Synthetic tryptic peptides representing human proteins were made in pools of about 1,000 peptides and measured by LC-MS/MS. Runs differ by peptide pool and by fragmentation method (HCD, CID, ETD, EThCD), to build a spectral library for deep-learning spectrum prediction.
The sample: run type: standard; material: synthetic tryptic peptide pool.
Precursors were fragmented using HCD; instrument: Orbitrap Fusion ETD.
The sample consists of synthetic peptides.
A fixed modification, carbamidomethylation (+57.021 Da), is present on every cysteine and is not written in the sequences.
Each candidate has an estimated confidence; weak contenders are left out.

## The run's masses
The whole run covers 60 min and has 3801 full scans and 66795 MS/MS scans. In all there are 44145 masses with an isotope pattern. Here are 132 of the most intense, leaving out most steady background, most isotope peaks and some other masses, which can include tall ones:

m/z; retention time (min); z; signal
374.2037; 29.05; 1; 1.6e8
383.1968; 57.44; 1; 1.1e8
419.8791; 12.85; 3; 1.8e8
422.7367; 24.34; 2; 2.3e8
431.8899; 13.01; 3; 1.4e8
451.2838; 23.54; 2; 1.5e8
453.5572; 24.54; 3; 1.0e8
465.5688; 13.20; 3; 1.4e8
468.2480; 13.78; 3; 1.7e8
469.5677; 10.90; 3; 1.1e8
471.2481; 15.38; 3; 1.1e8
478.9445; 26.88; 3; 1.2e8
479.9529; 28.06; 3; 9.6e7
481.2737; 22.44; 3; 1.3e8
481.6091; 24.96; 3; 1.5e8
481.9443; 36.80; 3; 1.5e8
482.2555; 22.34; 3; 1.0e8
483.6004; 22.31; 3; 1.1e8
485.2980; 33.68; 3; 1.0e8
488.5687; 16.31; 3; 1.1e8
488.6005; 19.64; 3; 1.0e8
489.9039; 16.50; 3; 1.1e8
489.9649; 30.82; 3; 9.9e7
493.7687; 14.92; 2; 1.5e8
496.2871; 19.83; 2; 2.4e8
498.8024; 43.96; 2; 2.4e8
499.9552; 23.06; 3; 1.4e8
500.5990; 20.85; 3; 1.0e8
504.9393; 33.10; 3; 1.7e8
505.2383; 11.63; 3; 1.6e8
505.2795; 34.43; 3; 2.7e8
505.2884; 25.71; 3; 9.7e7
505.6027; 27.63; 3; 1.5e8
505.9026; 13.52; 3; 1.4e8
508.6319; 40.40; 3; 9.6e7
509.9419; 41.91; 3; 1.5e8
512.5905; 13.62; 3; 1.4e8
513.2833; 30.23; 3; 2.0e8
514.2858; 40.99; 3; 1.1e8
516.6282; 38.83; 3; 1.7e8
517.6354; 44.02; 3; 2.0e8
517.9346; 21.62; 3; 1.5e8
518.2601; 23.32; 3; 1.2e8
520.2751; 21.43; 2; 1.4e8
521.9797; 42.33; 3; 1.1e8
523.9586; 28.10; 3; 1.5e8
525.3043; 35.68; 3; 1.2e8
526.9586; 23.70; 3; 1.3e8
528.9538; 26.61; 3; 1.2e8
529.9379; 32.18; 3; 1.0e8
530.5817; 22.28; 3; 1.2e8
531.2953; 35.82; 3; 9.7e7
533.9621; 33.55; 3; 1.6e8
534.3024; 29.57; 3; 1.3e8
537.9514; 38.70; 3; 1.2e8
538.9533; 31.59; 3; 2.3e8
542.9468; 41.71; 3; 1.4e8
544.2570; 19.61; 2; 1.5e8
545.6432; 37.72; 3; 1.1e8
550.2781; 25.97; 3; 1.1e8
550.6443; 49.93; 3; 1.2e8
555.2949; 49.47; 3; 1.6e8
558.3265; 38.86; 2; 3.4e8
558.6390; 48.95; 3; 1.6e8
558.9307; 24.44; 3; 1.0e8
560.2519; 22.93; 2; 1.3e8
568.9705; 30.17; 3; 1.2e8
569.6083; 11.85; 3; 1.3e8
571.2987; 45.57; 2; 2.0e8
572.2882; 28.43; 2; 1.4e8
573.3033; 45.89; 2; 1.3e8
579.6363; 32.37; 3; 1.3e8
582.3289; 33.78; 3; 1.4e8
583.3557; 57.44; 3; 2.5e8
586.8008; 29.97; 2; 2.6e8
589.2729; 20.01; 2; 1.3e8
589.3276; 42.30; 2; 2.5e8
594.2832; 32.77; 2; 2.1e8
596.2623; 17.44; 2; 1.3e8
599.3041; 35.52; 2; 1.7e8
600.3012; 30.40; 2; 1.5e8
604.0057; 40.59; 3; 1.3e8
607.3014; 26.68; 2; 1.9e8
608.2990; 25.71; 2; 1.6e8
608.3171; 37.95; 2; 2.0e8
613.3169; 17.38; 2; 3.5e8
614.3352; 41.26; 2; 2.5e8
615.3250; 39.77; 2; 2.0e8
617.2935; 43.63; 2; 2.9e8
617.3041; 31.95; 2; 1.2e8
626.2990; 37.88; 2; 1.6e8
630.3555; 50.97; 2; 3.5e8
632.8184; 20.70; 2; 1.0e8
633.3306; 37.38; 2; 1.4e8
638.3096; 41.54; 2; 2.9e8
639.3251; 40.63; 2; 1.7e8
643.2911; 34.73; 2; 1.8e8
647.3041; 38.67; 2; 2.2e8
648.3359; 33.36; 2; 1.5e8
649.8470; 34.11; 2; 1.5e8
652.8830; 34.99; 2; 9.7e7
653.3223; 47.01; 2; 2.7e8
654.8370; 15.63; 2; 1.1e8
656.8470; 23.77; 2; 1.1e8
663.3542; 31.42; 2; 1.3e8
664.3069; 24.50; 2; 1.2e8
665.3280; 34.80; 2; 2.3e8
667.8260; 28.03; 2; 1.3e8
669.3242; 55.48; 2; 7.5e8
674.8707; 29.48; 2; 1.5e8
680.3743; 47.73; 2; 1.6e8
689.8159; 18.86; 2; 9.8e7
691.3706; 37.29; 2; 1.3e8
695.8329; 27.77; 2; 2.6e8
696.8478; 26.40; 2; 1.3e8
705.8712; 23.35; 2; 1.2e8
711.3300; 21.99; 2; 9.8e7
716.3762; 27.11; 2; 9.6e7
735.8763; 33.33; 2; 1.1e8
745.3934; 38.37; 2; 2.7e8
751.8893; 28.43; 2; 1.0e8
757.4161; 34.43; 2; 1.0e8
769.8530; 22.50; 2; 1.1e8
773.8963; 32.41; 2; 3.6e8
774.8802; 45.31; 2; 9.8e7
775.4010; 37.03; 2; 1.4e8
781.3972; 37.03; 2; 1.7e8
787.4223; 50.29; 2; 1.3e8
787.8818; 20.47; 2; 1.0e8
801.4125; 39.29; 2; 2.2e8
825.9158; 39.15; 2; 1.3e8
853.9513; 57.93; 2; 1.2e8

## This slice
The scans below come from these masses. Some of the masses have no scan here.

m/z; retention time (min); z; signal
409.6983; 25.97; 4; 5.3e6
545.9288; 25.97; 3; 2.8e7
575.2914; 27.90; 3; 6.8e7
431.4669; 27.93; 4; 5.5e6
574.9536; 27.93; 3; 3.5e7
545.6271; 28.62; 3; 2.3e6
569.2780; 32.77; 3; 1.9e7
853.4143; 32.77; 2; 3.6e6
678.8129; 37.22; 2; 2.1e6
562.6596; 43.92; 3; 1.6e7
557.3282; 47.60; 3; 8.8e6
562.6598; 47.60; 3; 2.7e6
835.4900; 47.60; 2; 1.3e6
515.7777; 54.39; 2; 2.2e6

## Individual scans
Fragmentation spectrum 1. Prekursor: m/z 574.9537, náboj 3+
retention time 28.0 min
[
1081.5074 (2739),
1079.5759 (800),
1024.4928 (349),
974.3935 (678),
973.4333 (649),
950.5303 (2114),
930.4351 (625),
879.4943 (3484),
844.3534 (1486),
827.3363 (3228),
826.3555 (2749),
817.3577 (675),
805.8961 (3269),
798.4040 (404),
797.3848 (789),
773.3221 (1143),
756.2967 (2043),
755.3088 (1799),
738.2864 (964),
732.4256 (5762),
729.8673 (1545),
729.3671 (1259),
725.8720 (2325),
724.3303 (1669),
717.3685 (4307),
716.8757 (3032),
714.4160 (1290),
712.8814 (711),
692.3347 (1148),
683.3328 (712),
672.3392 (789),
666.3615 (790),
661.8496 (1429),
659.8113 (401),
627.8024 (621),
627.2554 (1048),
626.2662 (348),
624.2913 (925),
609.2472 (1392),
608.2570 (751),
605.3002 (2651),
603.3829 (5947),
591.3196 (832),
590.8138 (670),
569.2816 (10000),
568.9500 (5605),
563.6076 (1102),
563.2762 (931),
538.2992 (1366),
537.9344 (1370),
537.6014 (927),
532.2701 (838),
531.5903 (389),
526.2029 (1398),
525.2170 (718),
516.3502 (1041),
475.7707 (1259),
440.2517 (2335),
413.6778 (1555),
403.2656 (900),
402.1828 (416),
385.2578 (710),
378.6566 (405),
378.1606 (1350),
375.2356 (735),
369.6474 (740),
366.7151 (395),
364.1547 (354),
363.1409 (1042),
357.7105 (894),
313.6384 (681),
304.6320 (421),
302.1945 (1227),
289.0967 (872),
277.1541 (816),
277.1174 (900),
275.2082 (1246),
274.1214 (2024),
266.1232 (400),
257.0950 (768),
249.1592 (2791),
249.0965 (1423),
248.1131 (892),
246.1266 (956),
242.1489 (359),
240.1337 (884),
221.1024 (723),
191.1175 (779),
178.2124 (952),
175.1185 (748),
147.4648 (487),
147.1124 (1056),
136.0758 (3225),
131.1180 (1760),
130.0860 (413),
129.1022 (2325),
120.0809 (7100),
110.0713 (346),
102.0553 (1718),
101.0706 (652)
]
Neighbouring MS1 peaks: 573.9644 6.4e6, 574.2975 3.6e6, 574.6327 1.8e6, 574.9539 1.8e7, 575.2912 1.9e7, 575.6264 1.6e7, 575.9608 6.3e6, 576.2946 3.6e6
Likeliest peptide: QHNYTEAFESLQKK (prob. 99%)
Explained peaks: 101.0706 (a1), 102.0553 (imm(E)), 110.0713 (imm(H)), 120.0809 (imm(F)), 129.1022 (y1-18), 130.0860 (y1-17), 136.0758 (imm(Y)), 147.1124 (y1), 242.1489 (internal LQ), 248.1131 (b2-18), 249.0965 (b2-17), 266.1232 (b2), 275.2082 (y2), 277.1174 (internal FE), 302.1945 (y5^2), 313.6384 (b5-18^2), 357.7105 (y6-18^2), 363.1409 (b3-17), 364.1547 (internal FES), 366.7151 (y6^2), 378.1606 (b6-18^2), 378.6566 (b6-18^2 iso1), 385.2578 (y3-18), 403.2656 (y3), 413.6778 (b7-18^2), 440.2517 (y7^2), 475.7707 (y8^2), 516.3502 (y4), 525.2170 (b4-18), 526.2029 (b4-17), 532.2701 (y13^3), 568.9500 (prec-18^3), 569.2816 (prec-17^3), 590.8138 (y10^2), 591.3196 (y10^2 iso1), 603.3829 (y5), 626.2662 (b5-18), 627.2554 (b5-17), 672.3392 (y11^2), 714.4160 (y6-18), 729.3671 (y12^2), 729.8673 (y12^2 iso1), 732.4256 (y6), 755.3088 (b6-18), 756.2967 (b6-17), 773.3221 (b6), 826.3555 (b7-18), 827.3363 (b7-17), 844.3534 (b7), 879.4943 (y7), 950.5303 (y8), 974.3935 (b8-17), 1079.5759 (y9)
Looks chimeric with: LCQLKGPTCQYSLR (3+, m/z 575.29): 175.1185 (y1), 274.1214 (b2), 375.2356 (y3), 402.1828 (b3), 538.2992 (y4), 666.3615 (y5), 1024.4928 (y8), 1081.5074 (y9)

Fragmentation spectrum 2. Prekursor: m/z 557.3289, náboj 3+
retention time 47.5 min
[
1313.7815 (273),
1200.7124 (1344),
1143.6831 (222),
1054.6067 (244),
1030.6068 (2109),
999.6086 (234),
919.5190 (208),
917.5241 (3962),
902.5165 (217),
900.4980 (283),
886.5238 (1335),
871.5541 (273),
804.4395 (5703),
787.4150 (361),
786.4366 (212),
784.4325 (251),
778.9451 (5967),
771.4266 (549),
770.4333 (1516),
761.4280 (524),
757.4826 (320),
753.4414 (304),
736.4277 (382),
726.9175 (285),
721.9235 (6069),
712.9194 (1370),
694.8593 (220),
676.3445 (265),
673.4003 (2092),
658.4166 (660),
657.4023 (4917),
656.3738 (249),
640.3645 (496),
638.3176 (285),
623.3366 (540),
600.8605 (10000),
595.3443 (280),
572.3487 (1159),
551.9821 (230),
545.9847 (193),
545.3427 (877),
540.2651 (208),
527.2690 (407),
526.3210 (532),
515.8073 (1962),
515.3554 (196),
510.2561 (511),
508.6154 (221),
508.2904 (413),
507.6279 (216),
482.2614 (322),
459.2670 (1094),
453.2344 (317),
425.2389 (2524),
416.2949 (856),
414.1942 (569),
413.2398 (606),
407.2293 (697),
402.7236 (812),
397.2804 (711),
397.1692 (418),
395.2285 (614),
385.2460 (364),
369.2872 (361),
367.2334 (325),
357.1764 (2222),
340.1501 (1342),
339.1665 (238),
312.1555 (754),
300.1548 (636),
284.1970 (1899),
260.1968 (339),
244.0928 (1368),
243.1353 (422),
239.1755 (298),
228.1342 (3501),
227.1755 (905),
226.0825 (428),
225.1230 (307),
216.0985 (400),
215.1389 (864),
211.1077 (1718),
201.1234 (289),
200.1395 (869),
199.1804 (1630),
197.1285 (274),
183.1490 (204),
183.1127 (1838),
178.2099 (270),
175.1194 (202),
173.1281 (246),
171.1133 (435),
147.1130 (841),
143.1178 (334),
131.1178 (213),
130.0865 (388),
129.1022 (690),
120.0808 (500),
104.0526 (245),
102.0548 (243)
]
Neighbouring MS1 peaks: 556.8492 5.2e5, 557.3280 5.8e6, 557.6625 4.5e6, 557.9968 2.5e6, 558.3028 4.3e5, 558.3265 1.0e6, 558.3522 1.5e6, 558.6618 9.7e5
Likeliest peptide: LNELGLLIMQERIK (prob. 99%)
Explained peaks: 102.0548 (imm(E)), 104.0526 (imm(M)), 129.1022 (y1-18), 130.0865 (y1-17), 143.1178 (internal LG-28), 147.1130 (y1), 171.1133 (internal LG), 199.1804 (internal LL-28), 200.1395 (a2), 211.1077 (b2-17), 215.1389 (internal EL-28), 216.0985 (internal NE-28), 225.1230 (internal EL-18), 226.0825 (internal NE-18), 227.1755 (internal LL), 228.1342 (b2), 243.1353 (internal EL), 244.0928 (internal NE), 260.1968 (y2), 284.1970 (internal LGL), 300.1548 (internal ELG), 339.1665 (b3-18), 340.1501 (b3-17), 357.1764 (b3), 397.2804 (internal LGLL), 402.7236 (y6^2), 413.2398 (internal ELGL), 414.1942 (internal NELG), 416.2949 (y3), 453.2344 (b4-17), 459.2670 (y7^2), 510.2561 (b5-17), 515.8073 (y8^2), 545.3427 (y4), 572.3487 (y9^2), 600.8605 (y10^2), 623.3366 (b6-17), 640.3645 (b6), 656.3738 (y5-17), 657.4023 (y11^2), 673.4003 (y5), 712.9194 (y12-18^2), 721.9235 (y12^2), 736.4277 (b7-17), 770.4333 (y13-17^2), 778.9451 (y13^2), 786.4366 (y6-18), 787.4150 (y6-17), 804.4395 (y6), 900.4980 (y7-17), 917.5241 (y7), 1030.6068 (y8), 1143.6831 (y9), 1200.7124 (y10)

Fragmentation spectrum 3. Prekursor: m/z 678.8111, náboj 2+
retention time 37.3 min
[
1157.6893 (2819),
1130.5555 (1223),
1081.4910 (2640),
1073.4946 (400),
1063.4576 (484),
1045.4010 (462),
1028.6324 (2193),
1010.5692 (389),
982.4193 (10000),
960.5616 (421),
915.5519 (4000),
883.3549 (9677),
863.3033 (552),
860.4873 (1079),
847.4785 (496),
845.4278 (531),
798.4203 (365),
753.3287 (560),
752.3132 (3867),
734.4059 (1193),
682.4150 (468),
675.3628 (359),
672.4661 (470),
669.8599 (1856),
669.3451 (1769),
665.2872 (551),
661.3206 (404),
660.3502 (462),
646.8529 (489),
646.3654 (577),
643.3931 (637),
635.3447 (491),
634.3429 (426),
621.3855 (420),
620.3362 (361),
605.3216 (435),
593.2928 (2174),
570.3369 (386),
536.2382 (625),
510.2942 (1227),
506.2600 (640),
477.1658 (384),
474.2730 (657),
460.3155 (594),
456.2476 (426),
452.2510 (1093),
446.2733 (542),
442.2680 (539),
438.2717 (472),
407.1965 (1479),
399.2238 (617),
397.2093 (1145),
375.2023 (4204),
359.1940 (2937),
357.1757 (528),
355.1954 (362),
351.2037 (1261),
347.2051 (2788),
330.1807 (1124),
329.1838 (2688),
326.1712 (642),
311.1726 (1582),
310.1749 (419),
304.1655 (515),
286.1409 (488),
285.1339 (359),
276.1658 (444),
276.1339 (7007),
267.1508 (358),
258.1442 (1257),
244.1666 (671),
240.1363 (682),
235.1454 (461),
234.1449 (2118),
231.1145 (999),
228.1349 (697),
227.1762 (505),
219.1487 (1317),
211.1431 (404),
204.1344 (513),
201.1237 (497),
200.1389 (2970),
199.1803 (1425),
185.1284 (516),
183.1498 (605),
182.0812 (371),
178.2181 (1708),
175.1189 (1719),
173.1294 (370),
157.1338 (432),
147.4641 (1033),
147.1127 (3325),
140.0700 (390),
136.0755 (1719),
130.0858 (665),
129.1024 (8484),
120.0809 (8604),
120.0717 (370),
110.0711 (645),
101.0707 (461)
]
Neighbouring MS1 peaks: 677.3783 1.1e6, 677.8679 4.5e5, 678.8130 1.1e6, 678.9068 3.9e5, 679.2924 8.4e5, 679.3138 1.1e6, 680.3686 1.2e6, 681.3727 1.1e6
Likeliest peptide: AGFVVMSEEMEK (prob. 99%)
Explained peaks: 101.0707 (a2), 120.0809 (imm(F)), 129.1024 (y1-18), 130.0858 (y1-17), 147.1127 (y1), 231.1145 (internal VM), 258.1442 (y2-18), 276.1339 (b3), 304.1655 (internal GFV), 330.1807 (internal VVM), 347.2051 (a4), 375.2023 (b4), 407.1965 (y3), 446.2733 (a5), 474.2730 (b5), 477.1658 (internal MSEE), 536.2382 (y4), 605.3216 (b6), 665.2872 (y5), 752.3132 (y6), 753.3287 (y6 iso1), 883.3549 (y7), 982.4193 (y8), 1063.4576 (b10-18)

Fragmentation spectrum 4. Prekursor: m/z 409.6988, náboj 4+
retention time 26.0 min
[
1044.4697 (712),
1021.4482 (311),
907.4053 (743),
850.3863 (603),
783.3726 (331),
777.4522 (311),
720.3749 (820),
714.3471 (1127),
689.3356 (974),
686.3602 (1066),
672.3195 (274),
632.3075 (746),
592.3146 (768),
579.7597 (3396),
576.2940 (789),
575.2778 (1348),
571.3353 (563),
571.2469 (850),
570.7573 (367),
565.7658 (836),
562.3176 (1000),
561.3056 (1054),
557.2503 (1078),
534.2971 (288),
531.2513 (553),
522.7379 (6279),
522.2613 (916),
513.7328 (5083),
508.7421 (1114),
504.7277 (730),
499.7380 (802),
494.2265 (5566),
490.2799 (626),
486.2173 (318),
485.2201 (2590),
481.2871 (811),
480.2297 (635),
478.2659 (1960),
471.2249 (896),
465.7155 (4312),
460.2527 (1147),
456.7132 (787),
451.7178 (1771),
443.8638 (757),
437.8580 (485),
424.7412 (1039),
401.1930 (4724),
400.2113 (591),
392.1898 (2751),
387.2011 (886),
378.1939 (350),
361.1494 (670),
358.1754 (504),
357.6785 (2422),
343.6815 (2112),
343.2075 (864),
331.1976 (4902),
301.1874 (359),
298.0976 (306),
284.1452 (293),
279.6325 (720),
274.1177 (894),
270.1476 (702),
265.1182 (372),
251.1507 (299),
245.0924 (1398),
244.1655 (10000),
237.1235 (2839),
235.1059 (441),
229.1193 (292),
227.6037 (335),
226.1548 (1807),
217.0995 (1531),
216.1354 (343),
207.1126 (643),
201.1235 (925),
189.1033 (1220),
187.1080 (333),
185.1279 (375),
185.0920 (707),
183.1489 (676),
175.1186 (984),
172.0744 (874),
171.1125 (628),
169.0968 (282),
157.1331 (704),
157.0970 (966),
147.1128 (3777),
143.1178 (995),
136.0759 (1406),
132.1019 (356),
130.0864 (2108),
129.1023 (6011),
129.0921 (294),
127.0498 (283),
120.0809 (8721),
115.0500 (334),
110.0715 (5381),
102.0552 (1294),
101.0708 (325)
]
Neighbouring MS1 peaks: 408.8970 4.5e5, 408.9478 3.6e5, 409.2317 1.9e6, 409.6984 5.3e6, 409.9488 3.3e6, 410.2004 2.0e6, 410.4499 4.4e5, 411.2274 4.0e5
Likeliest peptide: HCRLFSEGGNFSPK (prob. 99%)
Explained peaks: 102.0552 (imm(E)), 110.0715 (imm(H)), 115.0500 (internal GG), 120.0809 (imm(F)), 129.1023 (y1-18), 130.0864 (y1-17), 147.1128 (y1), 157.0970 (y3-18^2), 172.0744 (internal GN), 185.0920 (internal SP), 207.1126 (internal FS-28), 217.0995 (internal FS-18), 226.1548 (y2-18), 227.6037 (b3^2), 235.1059 (internal FS), 244.1655 (y2), 284.1452 (b4^2), 298.0976 (b2), 331.1976 (y3), 357.6785 (b5^2), 358.1754 (b5^2 iso1), 392.1898 (b6-18^2), 401.1930 (b6^2), 456.7132 (b7-18^2), 460.2527 (y4-18), 465.7155 (b7^2), 478.2659 (y4), 485.2201 (b8-18^2), 494.2265 (b8^2), 513.7328 (b9-18^2), 522.7379 (b9^2), 570.7573 (b10-18^2), 571.2469 (b10-17^2), 575.2778 (y5-17), 579.7597 (b10^2), 592.3146 (y5), 632.3075 (y6-17), 686.3602 (a5), 714.3471 (b5), 783.3726 (b6-18), 1044.4697 (b9)

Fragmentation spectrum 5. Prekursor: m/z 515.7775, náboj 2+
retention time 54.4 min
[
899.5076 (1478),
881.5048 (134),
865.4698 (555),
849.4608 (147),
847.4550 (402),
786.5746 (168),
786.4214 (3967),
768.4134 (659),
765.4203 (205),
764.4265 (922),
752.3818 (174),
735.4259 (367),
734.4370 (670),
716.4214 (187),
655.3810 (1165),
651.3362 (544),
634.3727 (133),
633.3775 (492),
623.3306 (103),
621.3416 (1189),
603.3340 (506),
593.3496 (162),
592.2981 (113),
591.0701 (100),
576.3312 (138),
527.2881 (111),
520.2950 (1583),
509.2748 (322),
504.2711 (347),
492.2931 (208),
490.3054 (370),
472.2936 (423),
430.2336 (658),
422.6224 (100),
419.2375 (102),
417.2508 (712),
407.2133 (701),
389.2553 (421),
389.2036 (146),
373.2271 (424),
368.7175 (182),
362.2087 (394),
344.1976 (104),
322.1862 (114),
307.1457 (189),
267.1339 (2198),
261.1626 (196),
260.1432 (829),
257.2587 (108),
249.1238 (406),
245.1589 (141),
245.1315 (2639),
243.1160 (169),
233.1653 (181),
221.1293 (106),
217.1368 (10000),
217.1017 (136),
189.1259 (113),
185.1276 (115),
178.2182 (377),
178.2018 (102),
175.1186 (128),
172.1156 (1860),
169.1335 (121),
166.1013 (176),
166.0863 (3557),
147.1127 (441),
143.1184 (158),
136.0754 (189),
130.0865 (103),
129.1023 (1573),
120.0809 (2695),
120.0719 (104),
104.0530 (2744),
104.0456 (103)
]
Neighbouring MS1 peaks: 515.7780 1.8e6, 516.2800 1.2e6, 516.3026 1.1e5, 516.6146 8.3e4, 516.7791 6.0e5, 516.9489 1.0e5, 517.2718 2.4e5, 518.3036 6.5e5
Likeliest peptide: MLMKFLTF (prob. 99%)
Explained peaks: 104.0530 (imm(M)), 120.0809 (imm(F)), 166.0863 (y1), 217.1368 (a2), 233.1653 (internal FL-28), 245.1315 (b2), 249.1238 (y2-18), 260.1432 (internal MK), 261.1626 (internal FL), 267.1339 (y2), 362.2087 (y3-18), 373.2271 (internal LMK), 389.2553 (internal KFL), 407.2133 (internal MKF), 490.3054 (internal KFLT), 504.2711 (b4), 509.2748 (y4-18), 520.2950 (internal LMKF), 527.2881 (y4), 651.3362 (b5), 655.3810 (y5), 764.4265 (b6), 765.4203 (b6 iso1), 768.4134 (y6-18), 786.4214 (y6), 847.4550 (b7-18), 865.4698 (b7), 881.5048 (y7-18), 899.5076 (y7)

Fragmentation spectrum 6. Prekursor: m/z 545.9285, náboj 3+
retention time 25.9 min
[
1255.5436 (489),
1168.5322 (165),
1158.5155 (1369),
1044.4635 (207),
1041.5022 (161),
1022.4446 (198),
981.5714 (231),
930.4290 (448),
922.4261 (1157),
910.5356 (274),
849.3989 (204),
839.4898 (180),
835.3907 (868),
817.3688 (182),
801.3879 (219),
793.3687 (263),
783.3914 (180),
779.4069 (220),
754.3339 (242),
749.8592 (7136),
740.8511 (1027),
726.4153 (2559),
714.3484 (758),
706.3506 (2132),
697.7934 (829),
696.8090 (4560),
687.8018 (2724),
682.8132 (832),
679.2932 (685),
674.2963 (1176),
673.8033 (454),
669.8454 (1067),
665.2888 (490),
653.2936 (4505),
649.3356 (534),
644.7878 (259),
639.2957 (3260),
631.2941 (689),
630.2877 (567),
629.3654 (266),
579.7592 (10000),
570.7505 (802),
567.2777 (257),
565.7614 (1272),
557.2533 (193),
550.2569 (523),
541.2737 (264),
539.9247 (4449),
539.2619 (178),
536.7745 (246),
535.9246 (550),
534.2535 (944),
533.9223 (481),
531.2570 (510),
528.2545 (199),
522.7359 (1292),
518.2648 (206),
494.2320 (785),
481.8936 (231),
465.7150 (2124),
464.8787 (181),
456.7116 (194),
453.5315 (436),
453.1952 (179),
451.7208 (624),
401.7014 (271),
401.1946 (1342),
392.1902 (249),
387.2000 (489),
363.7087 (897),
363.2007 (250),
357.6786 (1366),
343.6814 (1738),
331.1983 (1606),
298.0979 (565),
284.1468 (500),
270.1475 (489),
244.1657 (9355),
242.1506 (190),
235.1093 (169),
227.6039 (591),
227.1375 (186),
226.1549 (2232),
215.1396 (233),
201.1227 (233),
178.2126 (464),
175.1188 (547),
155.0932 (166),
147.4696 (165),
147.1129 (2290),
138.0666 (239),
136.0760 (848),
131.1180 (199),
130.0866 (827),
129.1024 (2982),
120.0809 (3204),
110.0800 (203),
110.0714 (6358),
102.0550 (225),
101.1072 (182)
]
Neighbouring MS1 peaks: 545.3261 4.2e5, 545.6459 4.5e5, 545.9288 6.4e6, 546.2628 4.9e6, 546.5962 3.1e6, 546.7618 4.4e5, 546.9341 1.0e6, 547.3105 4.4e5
The same neutral mass as scan 4, at another charge and at about the same time. The peaks in common include scan 4's b7^2, b8^2, b9, b9^2, b10^2, y1, y2 and y3.
Likeliest peptide: HCRLFSEGGNFSPK (prob. 99%)
Explained peaks: 101.1072 (imm(K)), 102.0550 (imm(E)), 110.0714 (imm(H)), 120.0809 (imm(F)), 129.1024 (y1-18), 130.0866 (y1-17), 147.1129 (y1), 226.1549 (y2-18), 227.1375 (y2-17), 227.6039 (b3^2), 235.1093 (internal FS), 244.1657 (y2), 284.1468 (b4^2), 298.0979 (b2), 331.1983 (y3), 357.6786 (b5^2), 392.1902 (b6-18^2), 401.1946 (b6^2), 401.7014 (b6^2 iso1), 453.1952 (y9-17^2), 456.7116 (b7-18^2), 465.7150 (b7^2), 494.2320 (b8^2), 522.7359 (b9^2), 539.9247 (prec-18^3), 550.2569 (b4-17), 567.2777 (b4), 570.7505 (b10-18^2), 579.7592 (b10^2), 644.7878 (b11-17^2), 649.3356 (y6), 653.2936 (b11^2), 669.8454 (y12^2), 687.8018 (b12-18^2), 696.8090 (b12^2), 706.3506 (y7), 714.3484 (b5), 740.8511 (y13-18^2), 749.8592 (y13^2), 801.3879 (b6), 817.3688 (y8-18), 835.3907 (y8), 922.4261 (y9), 930.4290 (b7), 1044.4635 (b9), 1158.5155 (b10)

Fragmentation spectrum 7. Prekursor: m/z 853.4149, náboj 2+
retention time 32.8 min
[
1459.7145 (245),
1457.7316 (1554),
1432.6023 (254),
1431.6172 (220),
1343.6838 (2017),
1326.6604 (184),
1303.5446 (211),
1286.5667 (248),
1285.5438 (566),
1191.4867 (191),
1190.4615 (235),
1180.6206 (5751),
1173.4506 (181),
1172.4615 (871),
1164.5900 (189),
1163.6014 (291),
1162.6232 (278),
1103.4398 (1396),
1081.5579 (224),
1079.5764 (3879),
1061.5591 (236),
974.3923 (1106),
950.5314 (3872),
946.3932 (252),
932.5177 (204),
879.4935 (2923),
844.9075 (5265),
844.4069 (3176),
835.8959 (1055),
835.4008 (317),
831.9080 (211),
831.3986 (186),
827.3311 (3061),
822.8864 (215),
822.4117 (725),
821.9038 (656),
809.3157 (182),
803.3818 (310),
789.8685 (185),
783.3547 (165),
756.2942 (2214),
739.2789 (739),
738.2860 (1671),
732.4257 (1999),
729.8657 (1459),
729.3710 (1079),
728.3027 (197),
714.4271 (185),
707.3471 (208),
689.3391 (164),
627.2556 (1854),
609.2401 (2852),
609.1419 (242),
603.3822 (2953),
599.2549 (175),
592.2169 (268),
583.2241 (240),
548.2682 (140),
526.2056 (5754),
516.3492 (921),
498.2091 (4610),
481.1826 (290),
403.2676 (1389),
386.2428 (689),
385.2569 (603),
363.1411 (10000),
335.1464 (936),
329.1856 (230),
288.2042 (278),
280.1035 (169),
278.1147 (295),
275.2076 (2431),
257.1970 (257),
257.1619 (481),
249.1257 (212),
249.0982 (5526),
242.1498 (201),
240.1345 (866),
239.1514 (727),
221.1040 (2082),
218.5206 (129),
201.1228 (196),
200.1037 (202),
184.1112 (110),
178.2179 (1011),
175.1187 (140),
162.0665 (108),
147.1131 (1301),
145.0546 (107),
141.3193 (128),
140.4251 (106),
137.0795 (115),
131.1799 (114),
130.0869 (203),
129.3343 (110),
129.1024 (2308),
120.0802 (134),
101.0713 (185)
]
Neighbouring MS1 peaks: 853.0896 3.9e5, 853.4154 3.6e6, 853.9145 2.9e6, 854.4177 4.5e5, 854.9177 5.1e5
Relative to scan 1, the neutral mass is about 17.02 Da lighter. Shared peaks include that scan's y3, y4, y5, y6, y7, y8, y9 and y12^2. Moved by the same mass: that scan's b2 to 249.0982, b6 to 756.2942, b7 to 827.3311.
Likeliest peptide: (-17.03)-QHNYTEAFESLQKK (prob. 99%)
Explained peaks: 101.0713 (imm(Q)), 120.0802 (imm(F)), 129.1024 (y1-18), 130.0869 (y1-17), 147.1131 (y1), 201.1228 (internal SL), 221.1040 (a2), 242.1498 (internal LQ), 249.0982 (b2), 257.1619 (internal QK), 257.1970 (y2-18), 275.2076 (y2), 278.1147 (internal NY), 329.1856 (internal SLQ), 335.1464 (a3), 363.1411 (b3), 385.2569 (y3-18), 386.2428 (y3-17), 403.2676 (y3), 498.2091 (a4), 516.3492 (y4), 526.2056 (b4), 599.2549 (a5), 603.3822 (y5), 609.2401 (b5-18), 627.2556 (b5), 728.3027 (a6), 729.3710 (y12^2), 729.8657 (y12^2 iso1), 732.4257 (y6), 738.2860 (b6-18), 739.2789 (b6-18 iso1), 756.2942 (b6), 809.3157 (b7-18), 827.3311 (b7), 844.4069 (prec-18^2), 844.9075 (prec-17^2), 879.4935 (y7), 932.5177 (y8-18), 946.3932 (a8), 950.5314 (y8), 974.3923 (b8), 1061.5591 (y9-18), 1079.5764 (y9), 1103.4398 (b9), 1163.6014 (y10-17), 1164.5900 (y10-17 iso1), 1172.4615 (b10-18), 1173.4506 (b10-17), 1180.6206 (y10), 1190.4615 (b10), 1285.5438 (b11-18), 1286.5667 (b11-18 iso1), 1303.5446 (b11), 1326.6604 (y11-17), 1343.6838 (y11), 1431.6172 (b12), 1432.6023 (b12 iso1), 1457.7316 (y12)

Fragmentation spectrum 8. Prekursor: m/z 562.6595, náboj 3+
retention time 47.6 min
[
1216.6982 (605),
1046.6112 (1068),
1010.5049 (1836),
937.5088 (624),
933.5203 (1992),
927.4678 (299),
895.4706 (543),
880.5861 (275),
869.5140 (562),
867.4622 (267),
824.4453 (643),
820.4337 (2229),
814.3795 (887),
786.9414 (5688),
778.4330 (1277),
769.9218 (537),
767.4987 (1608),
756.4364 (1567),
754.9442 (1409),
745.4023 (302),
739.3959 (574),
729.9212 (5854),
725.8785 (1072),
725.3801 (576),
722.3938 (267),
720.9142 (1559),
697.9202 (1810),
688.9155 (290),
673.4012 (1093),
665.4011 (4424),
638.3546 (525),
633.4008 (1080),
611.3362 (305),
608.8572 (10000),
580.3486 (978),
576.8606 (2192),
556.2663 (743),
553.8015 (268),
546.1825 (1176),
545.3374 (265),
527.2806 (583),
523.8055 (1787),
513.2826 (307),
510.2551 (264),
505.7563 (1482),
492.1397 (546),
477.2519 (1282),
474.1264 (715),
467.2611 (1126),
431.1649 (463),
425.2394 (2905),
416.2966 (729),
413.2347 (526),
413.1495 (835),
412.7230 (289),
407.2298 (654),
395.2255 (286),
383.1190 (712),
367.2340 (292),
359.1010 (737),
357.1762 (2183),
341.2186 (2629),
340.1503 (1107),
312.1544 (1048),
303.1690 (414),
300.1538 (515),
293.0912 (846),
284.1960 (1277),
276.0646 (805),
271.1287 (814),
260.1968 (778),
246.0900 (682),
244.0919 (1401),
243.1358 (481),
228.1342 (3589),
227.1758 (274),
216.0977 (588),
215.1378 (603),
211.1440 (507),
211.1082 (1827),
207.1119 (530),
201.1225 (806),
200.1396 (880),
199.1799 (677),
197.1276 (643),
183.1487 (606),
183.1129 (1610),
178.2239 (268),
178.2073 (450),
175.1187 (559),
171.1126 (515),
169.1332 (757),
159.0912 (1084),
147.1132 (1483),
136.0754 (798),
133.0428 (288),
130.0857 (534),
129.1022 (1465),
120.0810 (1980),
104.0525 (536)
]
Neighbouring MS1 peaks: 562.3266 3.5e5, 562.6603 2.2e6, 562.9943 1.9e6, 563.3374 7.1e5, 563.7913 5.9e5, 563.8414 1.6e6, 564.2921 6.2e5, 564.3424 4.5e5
Relative to scan 2, the neutral mass is about 15.99 Da heavier. Recurring here: that scan's b2, b3, y1, y2, y3, y4 and y5. Moved by the same mass, divided by the ion's charge: scan 2's y6 to 820.4337, y7 to 933.5203, y7^2 to 467.2611, y8 to 1046.6112, y8^2 to 523.8055.
Likeliest peptide: LNELGLLIM(+15.99)QERIK (prob. 99%)
Explained peaks: 104.0525 (imm(M)), 129.1022 (y1-18), 130.0857 (y1-17), 147.1132 (y1), 171.1126 (internal LG), 199.1799 (internal LL-28), 200.1396 (a2), 211.1082 (b2-17), 215.1378 (internal EL-28), 216.0977 (internal NE-28), 227.1758 (internal LL), 228.1342 (b2), 243.1358 (internal EL), 244.0919 (internal NE), 260.1968 (y2), 284.1960 (internal LGL), 300.1538 (internal ELG), 340.1503 (b3-17), 357.1762 (b3), 413.2347 (internal ELGL), 416.2966 (y3), 467.2611 (y7^2), 510.2551 (b5-17), 523.8055 (y8^2), 527.2806 (b5), 545.3374 (y4), 576.8606 (y10-64^2), 580.3486 (y9^2), 608.8572 (y10^2), 633.4008 (y11-64^2), 665.4011 (y11^2), 673.4012 (y5), 697.9202 (y12-64^2), 720.9142 (y12-18^2), 729.9212 (y12^2), 754.9442 (y13-64^2), 756.4364 (y6-64), 778.4330 (y13-17^2), 786.9414 (y13^2), 820.4337 (y6), 869.5140 (y7-64), 933.5203 (y7), 1046.6112 (y8), 1216.6982 (y10)

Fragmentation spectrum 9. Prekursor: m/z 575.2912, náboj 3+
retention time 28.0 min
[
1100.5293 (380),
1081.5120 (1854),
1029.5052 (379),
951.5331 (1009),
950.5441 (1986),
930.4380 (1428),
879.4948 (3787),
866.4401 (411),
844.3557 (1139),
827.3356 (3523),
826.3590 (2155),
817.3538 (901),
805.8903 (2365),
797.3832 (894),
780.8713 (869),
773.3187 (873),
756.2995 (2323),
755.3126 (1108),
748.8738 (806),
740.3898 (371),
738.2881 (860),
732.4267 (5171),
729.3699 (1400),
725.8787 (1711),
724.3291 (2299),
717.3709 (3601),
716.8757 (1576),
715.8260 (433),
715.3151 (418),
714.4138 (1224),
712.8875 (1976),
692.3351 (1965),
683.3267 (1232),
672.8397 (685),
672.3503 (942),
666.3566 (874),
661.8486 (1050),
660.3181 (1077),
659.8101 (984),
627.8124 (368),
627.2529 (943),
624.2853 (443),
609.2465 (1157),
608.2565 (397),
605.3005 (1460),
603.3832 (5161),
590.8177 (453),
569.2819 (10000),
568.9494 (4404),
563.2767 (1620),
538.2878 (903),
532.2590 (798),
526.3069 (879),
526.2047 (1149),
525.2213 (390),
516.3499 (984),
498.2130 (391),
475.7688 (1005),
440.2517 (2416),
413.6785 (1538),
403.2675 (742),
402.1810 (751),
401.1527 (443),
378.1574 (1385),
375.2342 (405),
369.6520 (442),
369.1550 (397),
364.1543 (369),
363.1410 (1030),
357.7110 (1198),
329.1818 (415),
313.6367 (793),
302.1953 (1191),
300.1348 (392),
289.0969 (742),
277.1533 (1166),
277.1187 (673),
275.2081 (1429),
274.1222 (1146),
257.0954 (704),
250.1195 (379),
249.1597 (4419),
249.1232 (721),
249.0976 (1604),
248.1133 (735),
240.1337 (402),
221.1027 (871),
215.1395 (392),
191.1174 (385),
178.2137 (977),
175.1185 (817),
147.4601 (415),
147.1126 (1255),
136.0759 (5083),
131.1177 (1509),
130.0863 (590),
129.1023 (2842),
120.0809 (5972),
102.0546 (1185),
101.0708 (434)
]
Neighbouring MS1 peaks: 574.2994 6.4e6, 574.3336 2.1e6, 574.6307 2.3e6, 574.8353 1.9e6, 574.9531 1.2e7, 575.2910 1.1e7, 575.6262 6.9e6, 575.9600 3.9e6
Likeliest peptide: QHNYTEAFESLQKK as its M+1 isotope (prob. 90%)
Explained peaks: 101.0708 (a1), 102.0546 (imm(E)), 120.0809 (imm(F)), 129.1023 (y1-18), 130.0863 (y1-17), 136.0759 (imm(Y)), 147.1126 (y1), 248.1133 (b2-18), 249.0976 (b2-17), 249.1232 (internal FE-28), 275.2081 (y2), 277.1187 (internal FE), 302.1953 (y5^2), 313.6367 (b5-18^2), 329.1818 (internal SLQ), 357.7110 (y6-18^2), 363.1410 (b3-17), 364.1543 (internal FES), 378.1574 (b6-18^2), 403.2675 (y3), 413.6785 (b7-18^2), 440.2517 (y7^2), 475.7688 (y8^2), 516.3499 (y4), 525.2213 (b4-18), 526.2047 (b4-17), 568.9494 (prec-18^3), 569.2819 (prec-17^3), 590.8177 (y10^2), 603.3832 (y5), 627.2529 (b5-17), 672.3503 (y11^2), 714.4138 (y6-18), 715.8260 (b12-18^2), 729.3699 (y12^2), 732.4267 (y6), 755.3126 (b6-18), 756.2995 (b6-17), 773.3187 (b6), 826.3590 (b7-18), 827.3356 (b7-17), 844.3557 (b7), 879.4948 (y7), 950.5441 (y8), 951.5331 (y8 iso1)

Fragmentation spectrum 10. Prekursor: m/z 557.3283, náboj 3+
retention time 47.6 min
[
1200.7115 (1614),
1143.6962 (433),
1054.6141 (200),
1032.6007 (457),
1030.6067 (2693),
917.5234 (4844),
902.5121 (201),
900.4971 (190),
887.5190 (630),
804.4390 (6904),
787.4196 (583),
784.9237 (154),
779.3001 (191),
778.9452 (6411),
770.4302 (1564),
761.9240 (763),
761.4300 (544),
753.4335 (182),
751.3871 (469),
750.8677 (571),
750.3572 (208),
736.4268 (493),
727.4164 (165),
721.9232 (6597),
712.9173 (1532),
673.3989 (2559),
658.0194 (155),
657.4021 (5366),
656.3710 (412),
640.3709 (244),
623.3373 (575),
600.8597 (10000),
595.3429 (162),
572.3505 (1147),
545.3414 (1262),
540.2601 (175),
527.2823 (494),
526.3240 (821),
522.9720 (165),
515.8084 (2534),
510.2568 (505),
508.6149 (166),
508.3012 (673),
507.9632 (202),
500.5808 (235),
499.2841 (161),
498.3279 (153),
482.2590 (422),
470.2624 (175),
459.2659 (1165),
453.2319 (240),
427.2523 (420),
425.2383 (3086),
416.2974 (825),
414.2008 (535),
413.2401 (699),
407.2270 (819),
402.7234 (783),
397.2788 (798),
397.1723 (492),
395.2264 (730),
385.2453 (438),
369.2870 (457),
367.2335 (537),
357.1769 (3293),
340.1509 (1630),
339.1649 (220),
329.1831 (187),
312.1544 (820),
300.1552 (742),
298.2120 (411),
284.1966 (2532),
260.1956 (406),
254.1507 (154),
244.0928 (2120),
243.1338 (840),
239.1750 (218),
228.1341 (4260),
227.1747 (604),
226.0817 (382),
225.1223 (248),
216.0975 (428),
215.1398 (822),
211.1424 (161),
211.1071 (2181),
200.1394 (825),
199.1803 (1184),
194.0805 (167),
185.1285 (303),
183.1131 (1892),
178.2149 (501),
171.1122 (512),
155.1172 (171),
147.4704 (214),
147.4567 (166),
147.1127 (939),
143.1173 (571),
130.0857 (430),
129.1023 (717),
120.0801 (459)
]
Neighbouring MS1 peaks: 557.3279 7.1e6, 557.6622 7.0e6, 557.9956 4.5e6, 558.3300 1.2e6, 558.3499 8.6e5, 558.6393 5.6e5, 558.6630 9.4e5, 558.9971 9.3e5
The same precursor as scan 2 and at about the same time. Shared peaks include that scan's y8^2, y9, y9^2, y10, y10^2, y11^2, y12^2 and y13^2.
Likeliest peptide: LNELGLLIMQERIK (prob. 99%)
Explained peaks: 129.1023 (y1-18), 130.0857 (y1-17), 143.1173 (internal LG-28), 147.1127 (y1), 171.1122 (internal LG), 199.1803 (internal LL-28), 200.1394 (a2), 211.1071 (b2-17), 215.1398 (internal EL-28), 216.0975 (internal NE-28), 225.1223 (internal EL-18), 226.0817 (internal NE-18), 227.1747 (internal LL), 228.1341 (b2), 243.1338 (internal EL), 244.0928 (internal NE), 260.1956 (y2), 284.1966 (internal LGL), 300.1552 (internal ELG), 329.1831 (a3), 339.1649 (b3-18), 340.1509 (b3-17), 357.1769 (b3), 397.2788 (internal LGLL), 402.7234 (y6^2), 413.2401 (internal ELGL), 414.2008 (internal NELG), 416.2974 (y3), 453.2319 (b4-17), 459.2659 (y7^2), 470.2624 (b4), 499.2841 (a5), 510.2568 (b5-17), 515.8084 (y8^2), 527.2823 (b5), 545.3414 (y4), 572.3505 (y9^2), 600.8597 (y10^2), 623.3373 (b6-17), 640.3709 (b6), 656.3710 (y5-17), 657.4021 (y11^2), 673.3989 (y5), 712.9173 (y12-18^2), 721.9232 (y12^2), 736.4268 (b7-17), 770.4302 (y13-17^2), 778.9452 (y13^2), 787.4196 (y6-17), 804.4390 (y6), 900.4971 (y7-17), 917.5234 (y7), 1030.6067 (y8), 1143.6962 (y9), 1200.7115 (y10)

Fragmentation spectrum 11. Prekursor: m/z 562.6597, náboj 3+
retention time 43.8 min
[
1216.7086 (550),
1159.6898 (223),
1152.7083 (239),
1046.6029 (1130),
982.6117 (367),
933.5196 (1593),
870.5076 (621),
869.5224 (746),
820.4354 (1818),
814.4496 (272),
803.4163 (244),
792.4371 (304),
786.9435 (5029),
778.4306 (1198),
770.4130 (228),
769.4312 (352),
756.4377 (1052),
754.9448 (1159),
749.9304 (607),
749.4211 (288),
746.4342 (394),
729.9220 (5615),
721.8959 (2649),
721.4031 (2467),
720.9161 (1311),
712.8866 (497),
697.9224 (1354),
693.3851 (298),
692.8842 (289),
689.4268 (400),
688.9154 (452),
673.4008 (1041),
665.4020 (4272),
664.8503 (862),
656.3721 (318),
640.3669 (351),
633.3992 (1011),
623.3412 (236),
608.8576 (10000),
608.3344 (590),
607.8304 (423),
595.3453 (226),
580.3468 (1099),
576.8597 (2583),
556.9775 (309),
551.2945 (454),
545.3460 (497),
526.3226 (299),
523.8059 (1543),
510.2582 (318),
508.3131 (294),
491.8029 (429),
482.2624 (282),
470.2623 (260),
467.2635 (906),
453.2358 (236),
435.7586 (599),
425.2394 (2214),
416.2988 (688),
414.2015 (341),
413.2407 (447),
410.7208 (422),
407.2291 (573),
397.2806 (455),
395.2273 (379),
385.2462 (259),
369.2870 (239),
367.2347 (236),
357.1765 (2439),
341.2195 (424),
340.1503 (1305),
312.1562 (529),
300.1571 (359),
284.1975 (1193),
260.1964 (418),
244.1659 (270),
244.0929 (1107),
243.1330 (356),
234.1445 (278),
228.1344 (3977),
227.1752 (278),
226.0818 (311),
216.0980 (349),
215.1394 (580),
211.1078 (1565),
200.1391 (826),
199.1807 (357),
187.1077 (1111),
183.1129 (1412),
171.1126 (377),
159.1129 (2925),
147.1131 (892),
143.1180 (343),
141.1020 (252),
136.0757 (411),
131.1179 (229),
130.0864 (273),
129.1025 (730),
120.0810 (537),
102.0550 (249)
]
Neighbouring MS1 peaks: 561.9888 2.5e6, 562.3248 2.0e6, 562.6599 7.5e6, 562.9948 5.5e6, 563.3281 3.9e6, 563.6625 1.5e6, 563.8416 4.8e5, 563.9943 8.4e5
Same precursor as scan 8, but 4 min earlier. The peaks in common include scan 8's y8, y8^2, y9^2, y10, y10^2, y11^2, y12^2 and y13^2.
Likeliest peptide: LNELGLLIM(+15.99)QERIK (prob. 99%)
Explained peaks: 102.0550 (imm(E)), 129.1025 (y1-18), 130.0864 (y1-17), 143.1180 (internal LG-28), 147.1131 (y1), 171.1126 (internal LG), 199.1807 (internal LL-28), 200.1391 (a2), 211.1078 (b2-17), 215.1394 (internal EL-28), 216.0980 (internal NE-28), 226.0818 (internal NE-18), 227.1752 (internal LL), 228.1344 (b2), 243.1330 (internal EL), 244.0929 (internal NE), 260.1964 (y2), 284.1975 (internal LGL), 300.1571 (internal ELG), 340.1503 (b3-17), 357.1765 (b3), 397.2806 (internal LGLL), 410.7208 (y6^2), 413.2407 (internal ELGL), 414.2015 (internal NELG), 416.2988 (y3), 453.2358 (b4-17), 467.2635 (y7^2), 470.2623 (b4), 491.8029 (y8-64^2), 510.2582 (b5-17), 523.8059 (y8^2), 545.3460 (y4), 576.8597 (y10-64^2), 580.3468 (y9^2), 608.8576 (y10^2), 623.3412 (b6-17), 633.3992 (y11-64^2), 640.3669 (b6), 656.3721 (y5-17), 665.4020 (y11^2), 673.4008 (y5), 697.9224 (y12-64^2), 720.9161 (y12-18^2), 721.4031 (y12-17^2), 721.8959 (y12-17^2 iso1), 729.9220 (y12^2), 754.9448 (y13-64^2), 756.4377 (y6-64), 778.4306 (y13-17^2), 786.9435 (y13^2), 803.4163 (y6-17), 820.4354 (y6), 869.5224 (y7-64), 933.5196 (y7), 982.6117 (y8-64), 1046.6029 (y8), 1152.7083 (y10-64), 1159.6898 (y9), 1216.7086 (y10)

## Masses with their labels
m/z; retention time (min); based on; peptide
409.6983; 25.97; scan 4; HCRLFSEGGNFSPK
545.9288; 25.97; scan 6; HCRLFSEGGNFSPK
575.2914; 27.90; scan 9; QHNYTEAFESLQKK as its M+1 isotope
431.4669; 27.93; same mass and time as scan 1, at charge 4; QHNYTEAFESLQKK
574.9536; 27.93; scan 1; QHNYTEAFESLQKK
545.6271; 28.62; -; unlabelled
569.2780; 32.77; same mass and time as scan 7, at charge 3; (-17.03)-QHNYTEAFESLQKK
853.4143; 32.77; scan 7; (-17.03)-QHNYTEAFESLQKK
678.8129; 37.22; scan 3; AGFVVMSEEMEK
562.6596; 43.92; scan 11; LNELGLLIM(+15.99)QERIK
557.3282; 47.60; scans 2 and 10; LNELGLLIMQERIK
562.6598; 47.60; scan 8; LNELGLLIM(+15.99)QERIK
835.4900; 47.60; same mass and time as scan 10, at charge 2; LNELGLLIMQERIK
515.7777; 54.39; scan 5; MLMKFLTF